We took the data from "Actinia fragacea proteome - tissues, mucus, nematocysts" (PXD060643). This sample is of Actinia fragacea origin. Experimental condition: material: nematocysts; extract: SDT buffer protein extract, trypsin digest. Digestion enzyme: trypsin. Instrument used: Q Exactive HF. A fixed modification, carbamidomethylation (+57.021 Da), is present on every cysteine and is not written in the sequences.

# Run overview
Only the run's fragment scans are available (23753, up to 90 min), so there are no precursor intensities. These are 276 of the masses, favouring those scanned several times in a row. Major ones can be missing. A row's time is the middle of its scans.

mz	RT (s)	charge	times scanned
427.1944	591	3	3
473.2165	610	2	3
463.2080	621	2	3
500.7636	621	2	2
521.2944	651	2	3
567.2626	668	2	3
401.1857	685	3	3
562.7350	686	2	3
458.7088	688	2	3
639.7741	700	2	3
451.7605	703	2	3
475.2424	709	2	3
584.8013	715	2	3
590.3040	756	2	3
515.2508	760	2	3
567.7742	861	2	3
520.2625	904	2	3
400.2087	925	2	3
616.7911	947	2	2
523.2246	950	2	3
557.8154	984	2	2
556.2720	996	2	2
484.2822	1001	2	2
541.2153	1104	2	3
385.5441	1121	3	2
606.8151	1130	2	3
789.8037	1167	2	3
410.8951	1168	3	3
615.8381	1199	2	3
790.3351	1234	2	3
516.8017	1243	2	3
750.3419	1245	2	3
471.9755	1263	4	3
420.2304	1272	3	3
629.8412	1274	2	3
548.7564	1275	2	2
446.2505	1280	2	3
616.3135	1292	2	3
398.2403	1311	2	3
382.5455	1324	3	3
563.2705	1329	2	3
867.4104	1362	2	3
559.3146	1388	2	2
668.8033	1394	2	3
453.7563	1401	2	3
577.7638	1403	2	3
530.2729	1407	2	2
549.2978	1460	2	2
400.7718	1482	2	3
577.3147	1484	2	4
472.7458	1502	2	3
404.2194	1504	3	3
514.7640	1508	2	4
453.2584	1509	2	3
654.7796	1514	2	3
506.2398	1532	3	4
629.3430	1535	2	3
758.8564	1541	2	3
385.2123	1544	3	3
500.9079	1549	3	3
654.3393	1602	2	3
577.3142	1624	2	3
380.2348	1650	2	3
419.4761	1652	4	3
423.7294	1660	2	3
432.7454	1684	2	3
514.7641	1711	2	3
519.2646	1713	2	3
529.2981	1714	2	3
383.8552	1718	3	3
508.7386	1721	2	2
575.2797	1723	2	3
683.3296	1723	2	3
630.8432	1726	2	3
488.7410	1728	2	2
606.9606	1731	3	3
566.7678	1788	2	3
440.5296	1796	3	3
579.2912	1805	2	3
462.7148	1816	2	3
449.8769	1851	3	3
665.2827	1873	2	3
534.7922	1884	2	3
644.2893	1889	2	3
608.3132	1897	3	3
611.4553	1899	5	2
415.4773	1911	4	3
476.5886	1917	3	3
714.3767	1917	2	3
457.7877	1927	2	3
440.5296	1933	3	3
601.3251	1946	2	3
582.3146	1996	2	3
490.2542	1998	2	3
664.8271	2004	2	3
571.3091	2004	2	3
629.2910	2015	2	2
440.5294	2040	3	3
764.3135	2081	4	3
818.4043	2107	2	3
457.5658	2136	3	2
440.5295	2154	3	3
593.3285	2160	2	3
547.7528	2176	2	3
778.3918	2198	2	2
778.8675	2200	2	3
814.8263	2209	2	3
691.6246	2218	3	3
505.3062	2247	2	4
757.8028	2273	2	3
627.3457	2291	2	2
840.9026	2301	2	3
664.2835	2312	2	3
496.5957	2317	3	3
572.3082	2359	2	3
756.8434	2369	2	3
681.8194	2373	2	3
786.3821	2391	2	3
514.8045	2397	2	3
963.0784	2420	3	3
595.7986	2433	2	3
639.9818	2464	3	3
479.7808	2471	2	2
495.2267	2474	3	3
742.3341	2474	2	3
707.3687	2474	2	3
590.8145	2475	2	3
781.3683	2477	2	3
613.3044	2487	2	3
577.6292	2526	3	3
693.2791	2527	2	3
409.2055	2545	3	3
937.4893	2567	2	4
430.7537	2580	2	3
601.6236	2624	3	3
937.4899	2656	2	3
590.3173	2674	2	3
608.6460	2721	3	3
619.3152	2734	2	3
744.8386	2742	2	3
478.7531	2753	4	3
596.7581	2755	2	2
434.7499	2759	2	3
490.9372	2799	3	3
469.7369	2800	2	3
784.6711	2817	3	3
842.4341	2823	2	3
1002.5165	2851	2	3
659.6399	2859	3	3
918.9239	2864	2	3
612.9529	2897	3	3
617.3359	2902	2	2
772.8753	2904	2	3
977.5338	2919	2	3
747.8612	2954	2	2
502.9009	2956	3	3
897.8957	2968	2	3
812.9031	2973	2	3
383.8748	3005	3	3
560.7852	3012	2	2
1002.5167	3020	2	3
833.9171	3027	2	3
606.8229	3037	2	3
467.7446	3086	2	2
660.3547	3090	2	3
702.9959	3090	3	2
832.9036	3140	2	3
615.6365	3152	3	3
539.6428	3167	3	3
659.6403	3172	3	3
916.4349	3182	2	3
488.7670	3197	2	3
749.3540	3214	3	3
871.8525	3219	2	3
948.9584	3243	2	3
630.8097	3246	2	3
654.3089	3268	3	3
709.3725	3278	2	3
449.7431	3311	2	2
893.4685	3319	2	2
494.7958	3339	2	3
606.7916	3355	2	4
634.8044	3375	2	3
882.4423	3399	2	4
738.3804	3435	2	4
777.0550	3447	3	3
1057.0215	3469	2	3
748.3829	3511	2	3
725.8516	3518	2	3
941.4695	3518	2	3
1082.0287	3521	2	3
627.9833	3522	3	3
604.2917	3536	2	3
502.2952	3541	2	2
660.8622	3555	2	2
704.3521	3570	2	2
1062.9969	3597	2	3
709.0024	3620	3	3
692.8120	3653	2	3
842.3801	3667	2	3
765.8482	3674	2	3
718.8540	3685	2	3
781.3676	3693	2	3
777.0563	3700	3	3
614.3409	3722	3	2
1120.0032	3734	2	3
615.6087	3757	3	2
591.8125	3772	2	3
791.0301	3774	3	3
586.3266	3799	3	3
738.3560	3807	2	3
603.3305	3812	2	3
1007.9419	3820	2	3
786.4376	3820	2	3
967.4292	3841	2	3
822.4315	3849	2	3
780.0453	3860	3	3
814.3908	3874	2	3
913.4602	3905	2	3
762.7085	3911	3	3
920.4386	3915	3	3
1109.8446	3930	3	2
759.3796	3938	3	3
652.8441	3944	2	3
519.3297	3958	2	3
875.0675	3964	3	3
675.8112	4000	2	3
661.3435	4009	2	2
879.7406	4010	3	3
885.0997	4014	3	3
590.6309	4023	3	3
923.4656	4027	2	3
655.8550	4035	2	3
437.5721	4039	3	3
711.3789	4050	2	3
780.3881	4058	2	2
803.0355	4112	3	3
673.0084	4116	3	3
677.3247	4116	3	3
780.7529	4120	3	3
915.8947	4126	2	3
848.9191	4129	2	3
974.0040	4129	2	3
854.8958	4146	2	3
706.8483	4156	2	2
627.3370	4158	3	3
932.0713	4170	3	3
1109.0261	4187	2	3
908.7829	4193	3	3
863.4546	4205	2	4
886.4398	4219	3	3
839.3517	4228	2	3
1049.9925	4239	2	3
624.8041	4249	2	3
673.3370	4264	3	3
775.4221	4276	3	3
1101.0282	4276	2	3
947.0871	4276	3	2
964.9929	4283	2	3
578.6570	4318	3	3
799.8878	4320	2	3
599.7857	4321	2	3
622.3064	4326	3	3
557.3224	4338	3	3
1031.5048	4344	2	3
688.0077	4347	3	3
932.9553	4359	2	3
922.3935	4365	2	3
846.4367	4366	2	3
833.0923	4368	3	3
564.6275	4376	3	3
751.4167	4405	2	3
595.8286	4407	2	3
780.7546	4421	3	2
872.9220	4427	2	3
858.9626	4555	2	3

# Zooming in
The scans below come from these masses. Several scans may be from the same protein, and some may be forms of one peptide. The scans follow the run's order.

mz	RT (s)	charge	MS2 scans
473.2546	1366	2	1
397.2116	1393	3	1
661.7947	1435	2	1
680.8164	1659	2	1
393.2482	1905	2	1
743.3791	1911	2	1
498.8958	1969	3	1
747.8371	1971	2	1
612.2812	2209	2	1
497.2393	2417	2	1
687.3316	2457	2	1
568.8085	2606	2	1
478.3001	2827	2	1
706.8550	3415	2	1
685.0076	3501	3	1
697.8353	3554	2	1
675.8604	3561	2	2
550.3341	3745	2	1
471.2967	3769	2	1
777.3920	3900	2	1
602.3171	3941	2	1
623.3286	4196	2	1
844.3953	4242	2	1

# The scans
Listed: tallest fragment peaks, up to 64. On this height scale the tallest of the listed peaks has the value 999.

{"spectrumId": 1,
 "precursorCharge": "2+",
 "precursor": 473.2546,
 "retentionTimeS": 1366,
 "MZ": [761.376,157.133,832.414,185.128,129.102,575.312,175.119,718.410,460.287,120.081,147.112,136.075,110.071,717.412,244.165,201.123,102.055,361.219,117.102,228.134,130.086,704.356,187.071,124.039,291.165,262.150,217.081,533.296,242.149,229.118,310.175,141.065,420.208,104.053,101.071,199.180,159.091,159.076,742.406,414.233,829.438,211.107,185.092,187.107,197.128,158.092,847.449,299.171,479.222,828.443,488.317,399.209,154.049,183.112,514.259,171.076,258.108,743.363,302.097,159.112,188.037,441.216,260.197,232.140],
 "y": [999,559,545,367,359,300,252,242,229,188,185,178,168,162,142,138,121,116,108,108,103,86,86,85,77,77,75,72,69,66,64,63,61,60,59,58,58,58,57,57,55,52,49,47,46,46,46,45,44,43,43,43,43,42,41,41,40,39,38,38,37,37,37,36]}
ID: none found

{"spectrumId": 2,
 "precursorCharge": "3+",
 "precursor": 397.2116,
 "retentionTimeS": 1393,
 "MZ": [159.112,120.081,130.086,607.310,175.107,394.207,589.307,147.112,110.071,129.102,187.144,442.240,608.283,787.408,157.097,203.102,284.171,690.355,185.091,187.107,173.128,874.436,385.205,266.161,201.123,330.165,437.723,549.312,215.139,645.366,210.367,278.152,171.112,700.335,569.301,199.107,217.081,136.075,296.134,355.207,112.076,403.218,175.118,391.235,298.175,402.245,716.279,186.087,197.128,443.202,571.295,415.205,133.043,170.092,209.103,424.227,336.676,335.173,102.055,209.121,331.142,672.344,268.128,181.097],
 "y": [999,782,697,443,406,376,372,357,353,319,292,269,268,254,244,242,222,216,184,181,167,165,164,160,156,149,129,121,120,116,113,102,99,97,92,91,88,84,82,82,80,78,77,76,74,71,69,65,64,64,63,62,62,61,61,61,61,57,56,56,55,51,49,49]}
ID: TTLSPTFSAHK
ID confidence: 65%
Next best: TTISPTFSAHK (confidence 30%)
These differ only by I and L, which have the same mass.
Fragment annotation for the leading candidate: 120.081 -> imm. F; 130.086 -> y1-NH3; 175.107 -> a2; 394.207 -> y7++; 589.307 -> y5; 147.112 -> y1; 110.071 -> imm. H; 129.102 -> y1-H2O; 187.144 -> TL-CO internal; 442.240 -> y4; 787.408 -> y7; 203.102 -> b2; 284.171 -> y2; 690.355 -> y6; 185.091 -> b2-H2O; 173.128 -> LS-CO internal; 874.436 -> y8; 385.205 -> b4-H2O; 266.161 -> y2-H2O; 201.123 -> LS internal; 437.723 -> y8++; 215.139 -> TL internal; 171.112 -> PT-CO internal; 199.107 -> PT internal; 296.134 -> SAH internal; 355.207 -> y3; 403.218 -> b4; 298.175 -> b3-H2O; 197.128 -> TL-H2O internal; 443.202 -> FSAH internal; 571.295 -> y5-H2O; 209.103 -> AH internal; 424.227 -> y4-H2O; 336.676 -> y6-H2O++; 672.344 -> y6-H2O; 181.097 -> PT-H2O internal

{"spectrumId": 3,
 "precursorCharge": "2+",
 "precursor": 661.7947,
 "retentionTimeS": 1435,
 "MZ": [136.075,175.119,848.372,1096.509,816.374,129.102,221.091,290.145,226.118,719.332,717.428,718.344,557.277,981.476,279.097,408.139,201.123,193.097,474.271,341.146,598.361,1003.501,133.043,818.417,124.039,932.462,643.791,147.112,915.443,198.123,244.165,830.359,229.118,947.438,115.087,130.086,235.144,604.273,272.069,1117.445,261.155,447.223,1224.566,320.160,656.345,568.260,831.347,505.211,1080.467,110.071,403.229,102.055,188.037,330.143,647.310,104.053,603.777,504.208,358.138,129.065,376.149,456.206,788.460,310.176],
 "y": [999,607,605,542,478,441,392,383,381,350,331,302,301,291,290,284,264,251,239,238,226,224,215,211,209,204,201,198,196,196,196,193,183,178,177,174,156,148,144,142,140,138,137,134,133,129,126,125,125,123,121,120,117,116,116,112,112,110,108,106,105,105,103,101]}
ID: YDEVCVGNNPR
ID confidence: 99%
Fragment annotation: 136.075 -> imm. Y; 175.119 -> y1; 816.374 -> y7; 557.277 -> y5; 279.097 -> b2; 408.139 -> b3; 133.043 -> imm. C(cam); 915.443 -> y8; 320.160 -> y6-NH3++; 656.345 -> y6; 102.055 -> imm. E

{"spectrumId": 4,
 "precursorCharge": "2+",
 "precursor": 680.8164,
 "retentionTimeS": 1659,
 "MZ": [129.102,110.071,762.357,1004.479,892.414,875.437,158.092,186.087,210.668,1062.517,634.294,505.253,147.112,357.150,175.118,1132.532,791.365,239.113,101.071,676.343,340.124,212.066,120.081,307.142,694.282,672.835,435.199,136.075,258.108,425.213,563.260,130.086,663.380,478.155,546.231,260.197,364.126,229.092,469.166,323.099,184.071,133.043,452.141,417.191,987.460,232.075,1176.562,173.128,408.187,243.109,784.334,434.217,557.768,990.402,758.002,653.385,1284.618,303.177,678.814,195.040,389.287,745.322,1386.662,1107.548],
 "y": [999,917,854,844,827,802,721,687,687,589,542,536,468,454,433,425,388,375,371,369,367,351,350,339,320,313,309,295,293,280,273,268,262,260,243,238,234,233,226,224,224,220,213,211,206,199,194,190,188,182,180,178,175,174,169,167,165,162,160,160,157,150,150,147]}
ID: NNQELQEAMQR
ID confidence: 99%
Fragment annotation: 762.357 -> y6; 1004.479 -> y8; 875.437 -> y7; 158.092 -> y1-NH3; 634.294 -> y5; 505.253 -> y4; 357.150 -> b3; 175.118 -> y1; 1132.532 -> y9; 101.071 -> imm. Q; 340.124 -> b3-NH3; 212.066 -> b2-NH3; 229.092 -> b2; 469.166 -> b4-NH3; 417.191 -> y3-NH3; 987.460 -> y8-NH3; 434.217 -> y3; 557.768 -> y9-H2O++; 303.177 -> y2; 745.322 -> y6-NH3

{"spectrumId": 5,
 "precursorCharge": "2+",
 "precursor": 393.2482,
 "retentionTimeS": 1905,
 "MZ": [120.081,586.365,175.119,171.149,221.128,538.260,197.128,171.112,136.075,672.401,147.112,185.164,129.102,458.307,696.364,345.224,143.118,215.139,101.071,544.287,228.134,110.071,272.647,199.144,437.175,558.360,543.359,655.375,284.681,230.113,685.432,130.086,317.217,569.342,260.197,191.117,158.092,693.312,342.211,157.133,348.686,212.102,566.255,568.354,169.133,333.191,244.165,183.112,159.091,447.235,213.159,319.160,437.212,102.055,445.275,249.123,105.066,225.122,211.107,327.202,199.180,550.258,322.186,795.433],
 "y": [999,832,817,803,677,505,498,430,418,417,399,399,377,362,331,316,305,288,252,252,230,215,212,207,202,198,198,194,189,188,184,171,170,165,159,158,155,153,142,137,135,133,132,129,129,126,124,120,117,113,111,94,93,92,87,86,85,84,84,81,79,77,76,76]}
ID: LNLQGIK
ID confidence: 90%
Fragment annotation: 672.401 -> y6; 147.112 -> y1; 129.102 -> y1-H2O; 101.071 -> imm. Q; 228.134 -> b2; 558.360 -> y5; 655.375 -> y6-NH3; 130.086 -> y1-NH3; 317.217 -> y3; 260.197 -> y2; 445.275 -> y4; 211.107 -> b2-NH3

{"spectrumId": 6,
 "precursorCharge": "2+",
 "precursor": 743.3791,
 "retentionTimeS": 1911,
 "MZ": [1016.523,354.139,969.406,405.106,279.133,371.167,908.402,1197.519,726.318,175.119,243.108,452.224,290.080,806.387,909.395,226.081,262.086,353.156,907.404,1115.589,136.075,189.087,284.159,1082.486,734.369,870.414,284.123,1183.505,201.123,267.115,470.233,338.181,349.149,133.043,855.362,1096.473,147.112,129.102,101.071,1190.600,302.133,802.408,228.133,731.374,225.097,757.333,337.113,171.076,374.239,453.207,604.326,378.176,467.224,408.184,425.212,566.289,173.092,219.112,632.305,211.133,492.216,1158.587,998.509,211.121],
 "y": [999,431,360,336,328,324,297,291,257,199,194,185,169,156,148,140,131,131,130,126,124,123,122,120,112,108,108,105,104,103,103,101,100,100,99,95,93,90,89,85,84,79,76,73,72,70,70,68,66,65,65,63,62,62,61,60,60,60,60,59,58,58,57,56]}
ID: QNQVPISDTENIK
ID confidence: 99%
Fragment annotation: 1016.523 -> y9; 354.139 -> b3-NH3; 371.167 -> b3; 243.108 -> b2; 452.224 -> b4-H2O; 806.387 -> y7; 226.081 -> b2-NH3; 353.156 -> b3-H2O; 1115.589 -> y10; 734.369 -> p-H2O++; 470.233 -> b4; 147.112 -> y1; 129.102 -> y1-H2O; 101.071 -> a1; 225.097 -> b2-H2O; 374.239 -> y3; 453.207 -> b4-NH3; 604.326 -> y5; 998.509 -> y9-H2O

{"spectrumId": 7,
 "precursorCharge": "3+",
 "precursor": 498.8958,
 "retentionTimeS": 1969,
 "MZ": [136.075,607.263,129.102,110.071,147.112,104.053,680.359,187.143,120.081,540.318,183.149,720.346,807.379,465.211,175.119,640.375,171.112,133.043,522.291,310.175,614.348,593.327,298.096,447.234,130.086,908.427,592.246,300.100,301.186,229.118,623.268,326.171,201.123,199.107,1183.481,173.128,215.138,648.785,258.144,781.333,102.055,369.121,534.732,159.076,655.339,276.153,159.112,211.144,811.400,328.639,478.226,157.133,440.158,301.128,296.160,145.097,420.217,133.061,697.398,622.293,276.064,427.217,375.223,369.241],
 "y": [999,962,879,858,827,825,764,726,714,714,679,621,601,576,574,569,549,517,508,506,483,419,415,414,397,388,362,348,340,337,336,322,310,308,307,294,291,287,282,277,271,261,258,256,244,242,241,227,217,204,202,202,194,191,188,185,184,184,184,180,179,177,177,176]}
ID: TPLDCTSLCHYK
ID confidence: 99%
Fragment annotation: 136.075 -> imm. Y; 607.263 -> y4; 129.102 -> y1-H2O; 110.071 -> imm. H; 147.112 -> y1; 720.346 -> y5; 807.379 -> y6; 465.211 -> y11+++; 171.112 -> a2; 133.043 -> imm. C(cam); 310.175 -> y2; 447.234 -> y3; 130.086 -> y1-NH3; 908.427 -> y7; 592.246 -> y9++; 326.171 -> PLD internal; 199.107 -> b2; 1183.481 -> y9; 648.785 -> y10++; 534.732 -> y8++; 427.217 -> b4

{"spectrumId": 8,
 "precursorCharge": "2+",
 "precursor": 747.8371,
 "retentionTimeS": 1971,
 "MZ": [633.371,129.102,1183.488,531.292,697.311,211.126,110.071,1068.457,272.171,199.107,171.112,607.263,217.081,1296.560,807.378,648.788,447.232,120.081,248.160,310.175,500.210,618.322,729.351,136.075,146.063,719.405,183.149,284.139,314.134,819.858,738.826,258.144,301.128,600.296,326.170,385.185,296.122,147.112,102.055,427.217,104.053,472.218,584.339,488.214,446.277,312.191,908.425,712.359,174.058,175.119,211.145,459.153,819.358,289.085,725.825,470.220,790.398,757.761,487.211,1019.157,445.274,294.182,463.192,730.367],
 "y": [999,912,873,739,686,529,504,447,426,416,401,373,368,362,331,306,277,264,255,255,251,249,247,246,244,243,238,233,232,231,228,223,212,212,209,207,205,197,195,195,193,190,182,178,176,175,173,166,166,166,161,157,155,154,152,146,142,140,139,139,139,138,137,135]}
The same neutral mass as scan 7, in a different charge state and at about the same time. The peaks in common include scan 7's y1, y2, y3, y4, y6, y7, y9 and y10++.
ID: TPLDCTSLCHYK
ID confidence: 99%
Fragment annotation: 129.102 -> y1-H2O; 1183.488 -> y9; 697.311 -> y11++; 110.071 -> imm. H; 1068.457 -> y8; 199.107 -> b2; 171.112 -> a2; 607.263 -> y4; 1296.560 -> y10; 807.378 -> y6; 648.788 -> y10++; 447.232 -> y3; 310.175 -> y2; 136.075 -> imm. Y; 738.826 -> p-H2O++; 326.170 -> PLD internal; 147.112 -> y1; 427.217 -> b4; 312.191 -> b3; 908.425 -> y7; 294.182 -> b3-H2O

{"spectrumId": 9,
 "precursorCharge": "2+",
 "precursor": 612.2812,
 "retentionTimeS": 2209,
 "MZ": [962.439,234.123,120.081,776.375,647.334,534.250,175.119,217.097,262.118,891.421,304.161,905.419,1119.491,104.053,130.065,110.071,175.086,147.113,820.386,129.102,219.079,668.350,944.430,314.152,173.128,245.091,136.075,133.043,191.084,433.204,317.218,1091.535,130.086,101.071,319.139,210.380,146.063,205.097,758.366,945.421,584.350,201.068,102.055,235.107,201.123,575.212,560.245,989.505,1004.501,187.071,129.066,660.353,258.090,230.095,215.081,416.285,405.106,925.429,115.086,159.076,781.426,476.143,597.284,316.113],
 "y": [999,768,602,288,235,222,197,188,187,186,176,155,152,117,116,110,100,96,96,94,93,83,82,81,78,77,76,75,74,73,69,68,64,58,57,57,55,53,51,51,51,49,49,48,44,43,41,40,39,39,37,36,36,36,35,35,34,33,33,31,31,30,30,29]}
ID: NFGEELTEER
ID confidence: 99%
Fragment annotation: 962.439 -> y8; 234.123 -> a2; 120.081 -> imm. F; 776.375 -> y6; 647.334 -> y5; 534.250 -> y4; 175.119 -> y1; 262.118 -> b2; 304.161 -> y2; 905.419 -> y7; 944.430 -> y8-H2O; 245.091 -> b2-NH3; 433.204 -> y3; 319.139 -> b3; 205.097 -> FG internal; 758.366 -> y6-H2O; 945.421 -> y8-NH3; 102.055 -> imm. E; 187.071 -> GE internal; 159.076 -> GE-CO internal; 316.113 -> GEE internal

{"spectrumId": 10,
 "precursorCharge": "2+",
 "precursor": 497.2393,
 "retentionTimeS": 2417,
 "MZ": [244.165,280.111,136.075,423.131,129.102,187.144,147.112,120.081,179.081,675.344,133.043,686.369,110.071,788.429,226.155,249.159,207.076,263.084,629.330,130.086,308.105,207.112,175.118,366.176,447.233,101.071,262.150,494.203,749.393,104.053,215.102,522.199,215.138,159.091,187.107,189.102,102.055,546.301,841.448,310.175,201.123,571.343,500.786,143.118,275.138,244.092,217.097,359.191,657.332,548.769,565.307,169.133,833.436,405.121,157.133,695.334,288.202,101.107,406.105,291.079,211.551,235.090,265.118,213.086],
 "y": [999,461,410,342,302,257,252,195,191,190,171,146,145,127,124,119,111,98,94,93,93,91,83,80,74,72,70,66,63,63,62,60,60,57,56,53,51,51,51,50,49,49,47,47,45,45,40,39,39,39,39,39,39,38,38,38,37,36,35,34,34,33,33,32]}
ID: CFDVIDPK
ID confidence: 99%
Fragment annotation: 244.165 -> y2; 280.111 -> a2; 423.131 -> b3; 129.102 -> y1-H2O; 147.112 -> y1; 120.081 -> imm. F; 133.043 -> a1; 686.369 -> y6; 226.155 -> y2-H2O; 130.086 -> y1-NH3; 308.105 -> b2; 494.203 -> a4; 215.102 -> DV internal; 522.199 -> b4; 187.107 -> DV-CO internal; 571.343 -> y5; 359.191 -> y3; 833.436 -> y7; 405.121 -> b3-H2O; 101.107 -> imm. K; 213.086 -> DP internal

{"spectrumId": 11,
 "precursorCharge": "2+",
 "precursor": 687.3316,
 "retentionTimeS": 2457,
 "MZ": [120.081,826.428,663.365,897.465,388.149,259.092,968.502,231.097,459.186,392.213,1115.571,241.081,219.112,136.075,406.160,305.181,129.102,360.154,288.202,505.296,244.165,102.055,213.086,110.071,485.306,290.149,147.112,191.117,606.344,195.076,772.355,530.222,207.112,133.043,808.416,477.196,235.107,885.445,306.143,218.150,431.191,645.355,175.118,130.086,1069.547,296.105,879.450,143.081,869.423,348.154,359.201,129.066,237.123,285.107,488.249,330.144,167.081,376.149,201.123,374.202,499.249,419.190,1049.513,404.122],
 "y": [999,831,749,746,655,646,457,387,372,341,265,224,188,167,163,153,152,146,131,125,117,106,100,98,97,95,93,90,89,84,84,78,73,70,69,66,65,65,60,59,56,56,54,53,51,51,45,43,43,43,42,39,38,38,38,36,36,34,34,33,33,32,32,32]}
ID: EEFAAYGTISSAK
ID confidence: 99%
Fragment annotation: 120.081 -> imm. F; 826.428 -> y8; 663.365 -> y7; 897.465 -> y9; 388.149 -> b3-H2O; 259.092 -> b2; 968.502 -> y10; 231.097 -> a2; 459.186 -> b4-H2O; 392.213 -> y4; 1115.571 -> y11; 241.081 -> b2-H2O; 219.112 -> FA internal; 136.075 -> imm. Y; 406.160 -> b3; 305.181 -> y3; 129.102 -> y1-H2O; 505.296 -> y5; 102.055 -> a1; 290.149 -> FAA internal; 147.112 -> y1; 191.117 -> FA-CO internal; 606.344 -> y6; 530.222 -> b5-H2O; 207.112 -> AY-CO internal; 808.416 -> y8-H2O; 477.196 -> b4; 235.107 -> AY internal; 306.143 -> AAY internal; 218.150 -> y2; 645.355 -> y7-H2O; 130.086 -> y1-NH3; 879.450 -> y9-H2O; 143.081 -> AA internal; 348.154 -> EFA internal; 330.144 -> EFA-H2O internal; 201.123 -> y2-NH3; 374.202 -> y4-H2O; 419.190 -> EFAA internal

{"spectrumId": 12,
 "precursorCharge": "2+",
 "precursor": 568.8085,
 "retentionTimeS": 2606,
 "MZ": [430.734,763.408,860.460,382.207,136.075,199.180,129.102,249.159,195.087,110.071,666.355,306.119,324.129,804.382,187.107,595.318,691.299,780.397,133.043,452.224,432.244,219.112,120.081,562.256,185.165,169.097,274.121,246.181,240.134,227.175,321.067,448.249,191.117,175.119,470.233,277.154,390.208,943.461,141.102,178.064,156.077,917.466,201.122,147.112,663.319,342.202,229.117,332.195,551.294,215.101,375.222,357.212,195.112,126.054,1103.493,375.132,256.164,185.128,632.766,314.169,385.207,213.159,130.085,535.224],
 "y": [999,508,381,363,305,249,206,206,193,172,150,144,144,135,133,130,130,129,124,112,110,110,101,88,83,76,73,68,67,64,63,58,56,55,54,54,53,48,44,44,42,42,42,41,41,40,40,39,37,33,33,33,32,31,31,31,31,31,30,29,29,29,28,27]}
ID: LYPPAFATTR
ID confidence: 99%
Fragment annotation: 430.734 -> y8++; 763.408 -> y7; 860.460 -> y8; 382.207 -> y7++; 136.075 -> imm. Y; 249.159 -> a2; 666.355 -> y6; 595.318 -> y5; 219.112 -> AF internal; 120.081 -> imm. F; 169.097 -> PA internal; 448.249 -> y4; 191.117 -> AF-CO internal; 175.119 -> y1; 277.154 -> b2; 141.102 -> PA-CO internal; 195.112 -> PP internal

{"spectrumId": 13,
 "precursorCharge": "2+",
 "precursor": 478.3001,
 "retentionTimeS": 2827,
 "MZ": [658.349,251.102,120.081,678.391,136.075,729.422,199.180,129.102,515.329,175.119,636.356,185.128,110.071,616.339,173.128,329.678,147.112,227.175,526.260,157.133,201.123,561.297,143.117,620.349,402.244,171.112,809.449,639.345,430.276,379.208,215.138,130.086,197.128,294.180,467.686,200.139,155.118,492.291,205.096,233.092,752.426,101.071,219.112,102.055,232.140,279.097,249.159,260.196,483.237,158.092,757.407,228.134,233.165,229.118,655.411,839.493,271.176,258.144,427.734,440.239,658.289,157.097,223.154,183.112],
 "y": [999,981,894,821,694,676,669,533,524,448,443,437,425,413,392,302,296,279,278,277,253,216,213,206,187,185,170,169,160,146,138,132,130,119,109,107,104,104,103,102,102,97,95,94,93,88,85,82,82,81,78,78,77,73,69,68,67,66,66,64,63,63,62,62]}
ID: LILGEAALR
ID confidence: 80%
Next best: something unlisted (confidence 20%)
Fragment annotation: 729.422 -> y7; 199.180 -> a2; 175.119 -> y1; 616.339 -> y6; 227.175 -> b2; 430.276 -> y4; 102.055 -> imm. E; 158.092 -> y1-NH3; 271.176 -> y2-NH3

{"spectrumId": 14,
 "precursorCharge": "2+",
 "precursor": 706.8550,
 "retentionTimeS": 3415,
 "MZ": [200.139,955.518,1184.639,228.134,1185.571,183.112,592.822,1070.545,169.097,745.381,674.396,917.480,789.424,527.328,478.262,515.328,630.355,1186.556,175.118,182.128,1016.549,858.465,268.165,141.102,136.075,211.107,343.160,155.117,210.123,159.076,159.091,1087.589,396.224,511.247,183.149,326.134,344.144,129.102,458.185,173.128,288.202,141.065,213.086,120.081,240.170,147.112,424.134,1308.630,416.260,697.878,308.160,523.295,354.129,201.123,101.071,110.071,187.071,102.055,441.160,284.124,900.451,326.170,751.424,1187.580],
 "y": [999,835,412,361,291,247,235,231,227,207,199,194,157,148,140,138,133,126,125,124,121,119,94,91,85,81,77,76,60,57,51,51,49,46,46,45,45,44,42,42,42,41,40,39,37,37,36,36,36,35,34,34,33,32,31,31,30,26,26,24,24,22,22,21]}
ID: NLDDPIDDVQLR
ID confidence: 99%
Fragment annotation: 200.139 -> a2; 955.518 -> y8; 228.134 -> b2; 1185.571 -> y10; 1070.545 -> y9; 745.381 -> y6; 478.262 -> y8++; 515.328 -> y4; 630.355 -> y5; 175.118 -> y1; 858.465 -> y7; 211.107 -> b2-NH3; 343.160 -> b3; 210.123 -> b2-H2O; 326.134 -> b3-NH3; 344.144 -> LDD internal; 458.185 -> b4; 288.202 -> y2; 213.086 -> DP internal; 416.260 -> y3; 101.071 -> imm. Q; 441.160 -> b4-NH3; 326.170 -> DPI internal
Likely also present: QVPAVQDFPAALR (2+), giving 396.224 -> b4; 527.328 -> y5; 674.396 -> y6; 789.424 -> y7; 917.480 -> y8; 1016.549 -> y9; 1087.589 -> y10; 1184.639 -> y11

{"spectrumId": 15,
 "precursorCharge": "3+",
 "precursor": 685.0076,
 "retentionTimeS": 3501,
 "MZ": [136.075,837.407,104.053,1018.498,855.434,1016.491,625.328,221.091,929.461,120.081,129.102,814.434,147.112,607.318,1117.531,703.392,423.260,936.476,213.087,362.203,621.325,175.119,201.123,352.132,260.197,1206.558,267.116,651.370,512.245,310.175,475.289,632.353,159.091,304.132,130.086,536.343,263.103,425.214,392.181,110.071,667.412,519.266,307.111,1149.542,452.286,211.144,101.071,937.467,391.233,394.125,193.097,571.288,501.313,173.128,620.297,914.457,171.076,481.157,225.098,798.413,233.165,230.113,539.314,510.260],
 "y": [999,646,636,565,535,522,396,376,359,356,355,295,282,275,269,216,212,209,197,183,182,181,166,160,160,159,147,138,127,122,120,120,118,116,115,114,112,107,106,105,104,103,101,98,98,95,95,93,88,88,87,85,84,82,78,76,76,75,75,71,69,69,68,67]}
ID: VTSHSLPDVTSDYDIYLK
ID confidence: 99%
Fragment annotation: 136.075 -> imm. Y; 837.407 -> b8; 1016.491 -> y8; 625.328 -> b6; 929.461 -> y7; 129.102 -> y1-H2O; 814.434 -> y6; 147.112 -> y1; 607.318 -> b6-H2O; 1117.531 -> y9; 423.260 -> y3; 936.476 -> b9; 213.087 -> PD internal; 201.123 -> b2; 260.197 -> y2; 651.370 -> y5; 512.245 -> b5; 130.086 -> y1-NH3; 536.343 -> y4; 425.214 -> b4; 392.181 -> YDI internal; 110.071 -> imm. H; 519.266 -> b10++; 211.144 -> LP internal; 394.125 -> DYD internal; 173.128 -> a2; 620.297 -> b12++; 481.157 -> SDYD internal; 225.098 -> SH internal; 510.260 -> b10-H2O++

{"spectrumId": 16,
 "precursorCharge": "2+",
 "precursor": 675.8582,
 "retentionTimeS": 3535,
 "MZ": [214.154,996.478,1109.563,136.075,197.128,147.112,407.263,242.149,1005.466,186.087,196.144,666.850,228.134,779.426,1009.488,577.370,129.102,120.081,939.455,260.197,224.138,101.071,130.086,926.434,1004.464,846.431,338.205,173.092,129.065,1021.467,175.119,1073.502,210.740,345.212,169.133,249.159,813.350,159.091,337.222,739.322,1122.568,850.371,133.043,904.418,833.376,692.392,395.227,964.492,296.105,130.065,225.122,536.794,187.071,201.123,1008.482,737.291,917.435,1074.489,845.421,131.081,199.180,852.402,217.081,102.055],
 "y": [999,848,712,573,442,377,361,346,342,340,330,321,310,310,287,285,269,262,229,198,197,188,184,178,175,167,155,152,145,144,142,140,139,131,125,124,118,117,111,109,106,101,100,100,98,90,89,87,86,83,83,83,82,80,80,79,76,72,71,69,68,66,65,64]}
ID: QILGCSDGIFLK
ID confidence: 99%
Fragment annotation: 214.154 -> a2; 996.478 -> y9; 1109.563 -> y10; 147.112 -> y1; 407.263 -> y3; 242.149 -> b2; 666.850 -> p-H2O++; 779.426 -> y7; 577.370 -> y5; 129.102 -> y1-H2O; 120.081 -> imm. F; 939.455 -> y8; 260.197 -> y2; 224.138 -> b2-H2O; 101.071 -> a1; 130.086 -> y1-NH3; 926.434 -> b9-H2O; 338.205 -> b3-NH3; 1073.502 -> b10-H2O; 813.350 -> b8-H2O; 337.222 -> b3-H2O; 133.043 -> imm. C(cam); 692.392 -> y6; 395.227 -> b4-NH3; 225.122 -> b2-NH3; 1074.489 -> b10-NH3

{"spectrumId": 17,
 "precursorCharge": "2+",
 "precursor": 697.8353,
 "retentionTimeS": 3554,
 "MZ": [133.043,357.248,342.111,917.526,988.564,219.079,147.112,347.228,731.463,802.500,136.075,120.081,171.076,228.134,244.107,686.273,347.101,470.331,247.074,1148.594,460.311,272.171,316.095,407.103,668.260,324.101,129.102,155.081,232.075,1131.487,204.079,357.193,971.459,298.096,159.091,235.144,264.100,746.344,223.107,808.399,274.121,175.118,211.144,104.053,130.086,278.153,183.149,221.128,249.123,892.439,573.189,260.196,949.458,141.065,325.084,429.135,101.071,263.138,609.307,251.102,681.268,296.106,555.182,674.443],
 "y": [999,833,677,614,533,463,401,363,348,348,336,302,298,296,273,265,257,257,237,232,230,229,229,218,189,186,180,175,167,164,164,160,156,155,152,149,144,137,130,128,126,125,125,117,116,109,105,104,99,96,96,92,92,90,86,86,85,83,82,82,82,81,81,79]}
ID: DMCADAGTIISLK
ID confidence: 99%
Fragment annotation: 133.043 -> imm. C(cam); 917.526 -> y9; 988.564 -> y10; 219.079 -> a2; 147.112 -> y1; 347.228 -> y3; 731.463 -> y7; 802.500 -> y8; 347.101 -> CAD internal; 247.074 -> b2; 1148.594 -> y11; 460.311 -> y4; 407.103 -> b3; 129.102 -> y1-H2O; 104.053 -> imm. M; 130.086 -> y1-NH3; 260.196 -> y2; 674.443 -> y6

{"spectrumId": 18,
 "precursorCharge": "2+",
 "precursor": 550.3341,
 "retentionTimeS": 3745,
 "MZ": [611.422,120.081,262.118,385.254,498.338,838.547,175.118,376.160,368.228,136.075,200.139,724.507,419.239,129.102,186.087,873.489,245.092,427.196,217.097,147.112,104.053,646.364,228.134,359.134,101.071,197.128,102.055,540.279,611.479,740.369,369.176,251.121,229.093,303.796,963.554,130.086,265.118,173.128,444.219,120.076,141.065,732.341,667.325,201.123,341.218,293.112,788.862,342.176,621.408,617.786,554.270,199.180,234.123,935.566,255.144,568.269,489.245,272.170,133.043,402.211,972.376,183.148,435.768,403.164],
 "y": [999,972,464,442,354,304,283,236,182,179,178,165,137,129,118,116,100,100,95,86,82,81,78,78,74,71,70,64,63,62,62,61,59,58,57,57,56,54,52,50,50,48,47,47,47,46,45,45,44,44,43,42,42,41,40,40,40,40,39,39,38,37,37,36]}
ID: FNNILIPLR
ID confidence: 99%
Fragment annotation: 611.422 -> y5; 120.081 -> imm. F; 262.118 -> b2; 385.254 -> y3; 498.338 -> y4; 838.547 -> y7; 175.118 -> y1; 376.160 -> b3; 368.228 -> y3-NH3; 200.139 -> NI-CO internal; 724.507 -> y6; 245.092 -> b2-NH3; 228.134 -> NI internal; 359.134 -> b3-NH3; 229.093 -> NN internal; 341.218 -> NIL internal; 342.176 -> NNI internal; 234.123 -> a2; 935.566 -> y8-NH3; 489.245 -> b4

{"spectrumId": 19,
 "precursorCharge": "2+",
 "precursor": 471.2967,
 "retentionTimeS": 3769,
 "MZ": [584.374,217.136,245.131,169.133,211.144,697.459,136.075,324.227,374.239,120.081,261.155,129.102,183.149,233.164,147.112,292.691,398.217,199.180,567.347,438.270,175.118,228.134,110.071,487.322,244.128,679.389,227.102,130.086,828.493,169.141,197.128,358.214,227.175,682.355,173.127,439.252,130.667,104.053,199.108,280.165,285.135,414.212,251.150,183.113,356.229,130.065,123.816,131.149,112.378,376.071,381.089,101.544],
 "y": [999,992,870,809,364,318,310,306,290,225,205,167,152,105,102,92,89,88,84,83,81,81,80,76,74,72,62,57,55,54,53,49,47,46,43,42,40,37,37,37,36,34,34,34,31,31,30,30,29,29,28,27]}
ID: LMIPLLNK
ID confidence: 65%
Next best: LMIPLINK (confidence 30%)
These differ only by I and L, which have the same mass.
Fragment annotation for the leading candidate: 584.374 -> y5; 217.136 -> a2; 245.131 -> b2; 211.144 -> IP internal; 697.459 -> y6; 324.227 -> IPL internal; 374.239 -> y3; 261.155 -> y2; 129.102 -> y1-H2O; 183.149 -> IP-CO internal; 147.112 -> y1; 292.691 -> y5++; 199.180 -> LL-CO internal; 567.347 -> y5-NH3; 438.270 -> PLLN internal; 228.134 -> LN internal; 487.322 -> y4; 244.128 -> y2-NH3; 130.086 -> y1-NH3; 828.493 -> y7; 358.214 -> b3; 227.175 -> LL internal; 104.053 -> imm. M; 356.229 -> y3-H2O

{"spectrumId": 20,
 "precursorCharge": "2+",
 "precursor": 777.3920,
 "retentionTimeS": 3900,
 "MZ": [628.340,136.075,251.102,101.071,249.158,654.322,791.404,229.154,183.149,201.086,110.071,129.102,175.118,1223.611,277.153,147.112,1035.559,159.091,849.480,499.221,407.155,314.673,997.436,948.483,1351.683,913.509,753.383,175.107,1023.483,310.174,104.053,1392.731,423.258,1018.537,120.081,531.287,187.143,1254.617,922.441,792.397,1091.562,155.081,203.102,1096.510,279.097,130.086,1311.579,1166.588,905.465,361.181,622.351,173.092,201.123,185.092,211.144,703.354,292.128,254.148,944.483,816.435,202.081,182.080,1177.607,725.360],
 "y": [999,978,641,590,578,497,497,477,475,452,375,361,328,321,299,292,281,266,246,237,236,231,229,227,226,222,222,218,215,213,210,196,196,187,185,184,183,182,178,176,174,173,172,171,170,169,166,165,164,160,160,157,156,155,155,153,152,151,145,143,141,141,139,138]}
ID: TTQGMWNLAQIYK
ID confidence: 99%
Fragment annotation: 136.075 -> imm. Y; 101.071 -> imm. Q; 129.102 -> y1-H2O; 1223.611 -> y10; 147.112 -> y1; 1035.559 -> y8; 159.091 -> imm. W; 849.480 -> y7; 1351.683 -> y11; 175.107 -> a2; 310.174 -> y2; 104.053 -> imm. M; 423.258 -> y3; 1018.537 -> y8-NH3; 203.102 -> b2; 130.086 -> y1-NH3; 1166.588 -> y9; 622.351 -> y5; 185.092 -> b2-H2O

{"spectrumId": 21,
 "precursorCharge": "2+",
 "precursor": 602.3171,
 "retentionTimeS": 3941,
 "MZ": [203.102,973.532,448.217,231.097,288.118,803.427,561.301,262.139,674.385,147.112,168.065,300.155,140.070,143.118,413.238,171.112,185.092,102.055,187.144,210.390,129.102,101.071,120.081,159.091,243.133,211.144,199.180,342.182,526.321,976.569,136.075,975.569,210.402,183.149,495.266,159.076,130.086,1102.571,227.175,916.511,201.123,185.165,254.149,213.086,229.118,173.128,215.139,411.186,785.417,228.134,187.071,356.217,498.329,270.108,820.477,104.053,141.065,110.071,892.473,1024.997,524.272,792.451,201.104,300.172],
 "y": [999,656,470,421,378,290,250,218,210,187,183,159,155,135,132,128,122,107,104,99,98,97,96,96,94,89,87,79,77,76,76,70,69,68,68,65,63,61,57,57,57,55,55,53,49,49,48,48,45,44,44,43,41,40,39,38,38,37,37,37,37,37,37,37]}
ID: TEGLELLWDK
ID confidence: 99%
Fragment annotation: 203.102 -> a2; 973.532 -> y8; 448.217 -> y3; 231.097 -> b2; 288.118 -> b3; 803.427 -> y6; 561.301 -> y4; 262.139 -> y2; 674.385 -> y5; 147.112 -> y1; 300.155 -> EGL internal; 143.118 -> GL-CO internal; 413.238 -> GLEL internal; 171.112 -> GL internal; 102.055 -> imm. E; 129.102 -> y1-H2O; 159.091 -> imm. W; 243.133 -> LE internal; 199.180 -> LL-CO internal; 159.076 -> EG-CO internal; 130.086 -> y1-NH3; 1102.571 -> y9; 227.175 -> LL internal; 916.511 -> y7; 213.086 -> b2-H2O; 215.139 -> LE-CO internal; 785.417 -> y6-H2O; 187.071 -> EG internal; 356.217 -> LEL internal; 270.108 -> b3-H2O; 300.172 -> LW internal

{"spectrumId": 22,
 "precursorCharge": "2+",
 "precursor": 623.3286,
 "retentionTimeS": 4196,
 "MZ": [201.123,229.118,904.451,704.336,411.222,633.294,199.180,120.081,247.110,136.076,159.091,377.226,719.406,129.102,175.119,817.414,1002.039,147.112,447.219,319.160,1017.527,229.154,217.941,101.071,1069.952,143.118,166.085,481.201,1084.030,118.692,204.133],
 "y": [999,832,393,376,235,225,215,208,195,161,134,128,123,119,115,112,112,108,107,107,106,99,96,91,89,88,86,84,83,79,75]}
ID: DLLSIAWQDGK
ID confidence: 99%
Fragment annotation: 201.123 -> a2; 229.118 -> b2; 904.451 -> y8; 704.336 -> y6; 411.222 -> b4-H2O; 633.294 -> y5; 159.091 -> imm. W; 129.102 -> y1-H2O; 817.414 -> y7; 147.112 -> y1; 447.219 -> y4; 319.160 -> y3; 1017.527 -> y9; 101.071 -> imm. Q; 204.133 -> y2

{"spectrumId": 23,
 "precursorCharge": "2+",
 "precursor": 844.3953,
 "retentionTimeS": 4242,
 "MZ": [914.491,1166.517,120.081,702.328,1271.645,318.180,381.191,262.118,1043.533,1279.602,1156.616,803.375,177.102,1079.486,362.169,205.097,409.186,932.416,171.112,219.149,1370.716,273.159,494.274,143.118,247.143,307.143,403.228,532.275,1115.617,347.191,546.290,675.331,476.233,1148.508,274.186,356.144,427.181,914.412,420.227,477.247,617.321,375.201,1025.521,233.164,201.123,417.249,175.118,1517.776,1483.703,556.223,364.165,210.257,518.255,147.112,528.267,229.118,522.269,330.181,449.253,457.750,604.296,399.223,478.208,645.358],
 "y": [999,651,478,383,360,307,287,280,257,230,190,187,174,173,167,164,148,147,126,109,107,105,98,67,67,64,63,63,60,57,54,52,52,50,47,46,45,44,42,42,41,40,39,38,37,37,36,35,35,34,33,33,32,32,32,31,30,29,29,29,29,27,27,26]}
ID: GFGFISFETPEEAEK
ID confidence: 99%
Fragment annotation: 1166.517 -> y10; 120.081 -> imm. F; 702.328 -> y6; 318.180 -> GFI internal; 381.191 -> a4; 262.118 -> b3; 1279.602 -> y11; 803.375 -> y7; 177.102 -> a2; 1079.486 -> y9; 205.097 -> b2; 409.186 -> b4; 932.416 -> y8; 494.274 -> a5; 347.191 -> y3; 476.233 -> y4; 1148.508 -> y10-H2O; 356.144 -> PEE internal; 427.181 -> PEEA internal; 914.412 -> y8-H2O; 201.123 -> IS internal; 1483.703 -> y13; 556.223 -> PEEAE internal; 147.112 -> y1; 522.269 -> b5

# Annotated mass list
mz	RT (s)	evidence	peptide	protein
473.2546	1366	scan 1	unlabelled	-
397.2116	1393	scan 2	TTLSPTFSAHK (I or L uncertain)	Cytochrome P450 3A24-like (A0A6P8I5D2)
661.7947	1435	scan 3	YDEVCVGNNPR	Nuclear pore complex protein Nup153 (A0A6P8IL71)
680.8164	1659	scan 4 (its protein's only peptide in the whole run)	NNQELQEAMQR	Disheveled-associated activator of morphogenesis 2-like (A0A6P8J0Q7) (rests on one peptide)
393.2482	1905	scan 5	LNLQGIK	Apolipophorins-like (A0A6P8H676)
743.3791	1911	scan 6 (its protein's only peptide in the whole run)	QNQVPISDTENIK	protein-histidine N-methyltransferase (A0A6P8IZ25) (rests on one peptide)
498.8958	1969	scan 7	TPLDCTSLCHYK	Apolipophorins-like (A0A6P8H676)
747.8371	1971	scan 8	TPLDCTSLCHYK	Apolipophorins-like (A0A6P8H676)
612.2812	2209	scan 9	NFGEELTEER	Polyadenylate-binding protein (A0A6P8H2S9)
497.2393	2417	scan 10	CFDVIDPK	Apolipophorins-like (A0A6P8H676)
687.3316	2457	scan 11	EEFAAYGTISSAK	Polyadenylate-binding protein (A0A6P8H2S9)
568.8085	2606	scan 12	LYPPAFATTR	Cytochrome P450 3A24-like (A0A6P8I5D2)
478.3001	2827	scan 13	LILGEAALR (uncertain)	Nuclear pore complex protein Nup153 (A0A6P8IL71), if the peptide is right
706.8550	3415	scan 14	NLDDPIDDVQLR	Polyadenylate-binding protein (A0A6P8H2S9)
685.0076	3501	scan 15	VTSHSLPDVTSDYDIYLK	Apolipophorins-like (A0A6P8H676)
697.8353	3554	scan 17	DMCADAGTIISLK	Polyadenylate-binding protein (A0A6P8H2S9)
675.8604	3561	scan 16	QILGCSDGIFLK	Cytochrome P450 3A24-like (A0A6P8I5D2)
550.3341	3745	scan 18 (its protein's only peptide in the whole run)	FNNILIPLR	Tyrosine-protein kinase receptor (A0A6P8HTK6) (rests on one peptide)
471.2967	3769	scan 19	LMIPLLNK (I or L uncertain)	Cytochrome P450 3A24-like (A0A6P8I5D2)
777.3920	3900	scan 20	TTQGMWNLAQIYK	Nuclear pore complex protein Nup153 (A0A6P8IL71)
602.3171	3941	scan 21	TEGLELLWDK	Apolipophorins-like (A0A6P8H676)
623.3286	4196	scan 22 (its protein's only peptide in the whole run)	DLLSIAWQDGK	trimethyllysine dioxygenase (A0A6P8II30) (rests on one peptide)
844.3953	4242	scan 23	GFGFISFETPEEAEK	Polyadenylate-binding protein (A0A6P8H2S9)

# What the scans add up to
- Scans 2, 12, 16 and 19: 4 peptides of Cytochrome P450 3A24-like (LOC116298736, A0A6P8I5D2, Actinia tenebrosa). These scans cover residues 144-154, 157-164, 379-388 and 494-505 of its 510 residues.
- Scans 3 and 20: 2 peptides of Nuclear pore complex protein Nup153 (LOC116302529, A0A6P8IL71, Actinia tenebrosa). These scans cover residues 444-454 and 707-719 of its 3972 residues. Scan 13 may belong here too.
- Scans 5, 7, 8, 10, 15 and 21: 5 peptides of Apolipophorins-like (LOC116289154, A0A6P8H676, Actinia tenebrosa). These scans cover residues 217-228, 343-349, 712-721, 1777-1794 and 2594-2601 of its 2919 residues.
- Scans 9, 11, 14, 17 and 23: 5 peptides of Polyadenylate-binding protein (LOC116287372, A0A6P8H2S9, Actinia tenebrosa). These scans cover residues 199-208, 211-223, 234-248 and 302-326 of its 622 residues.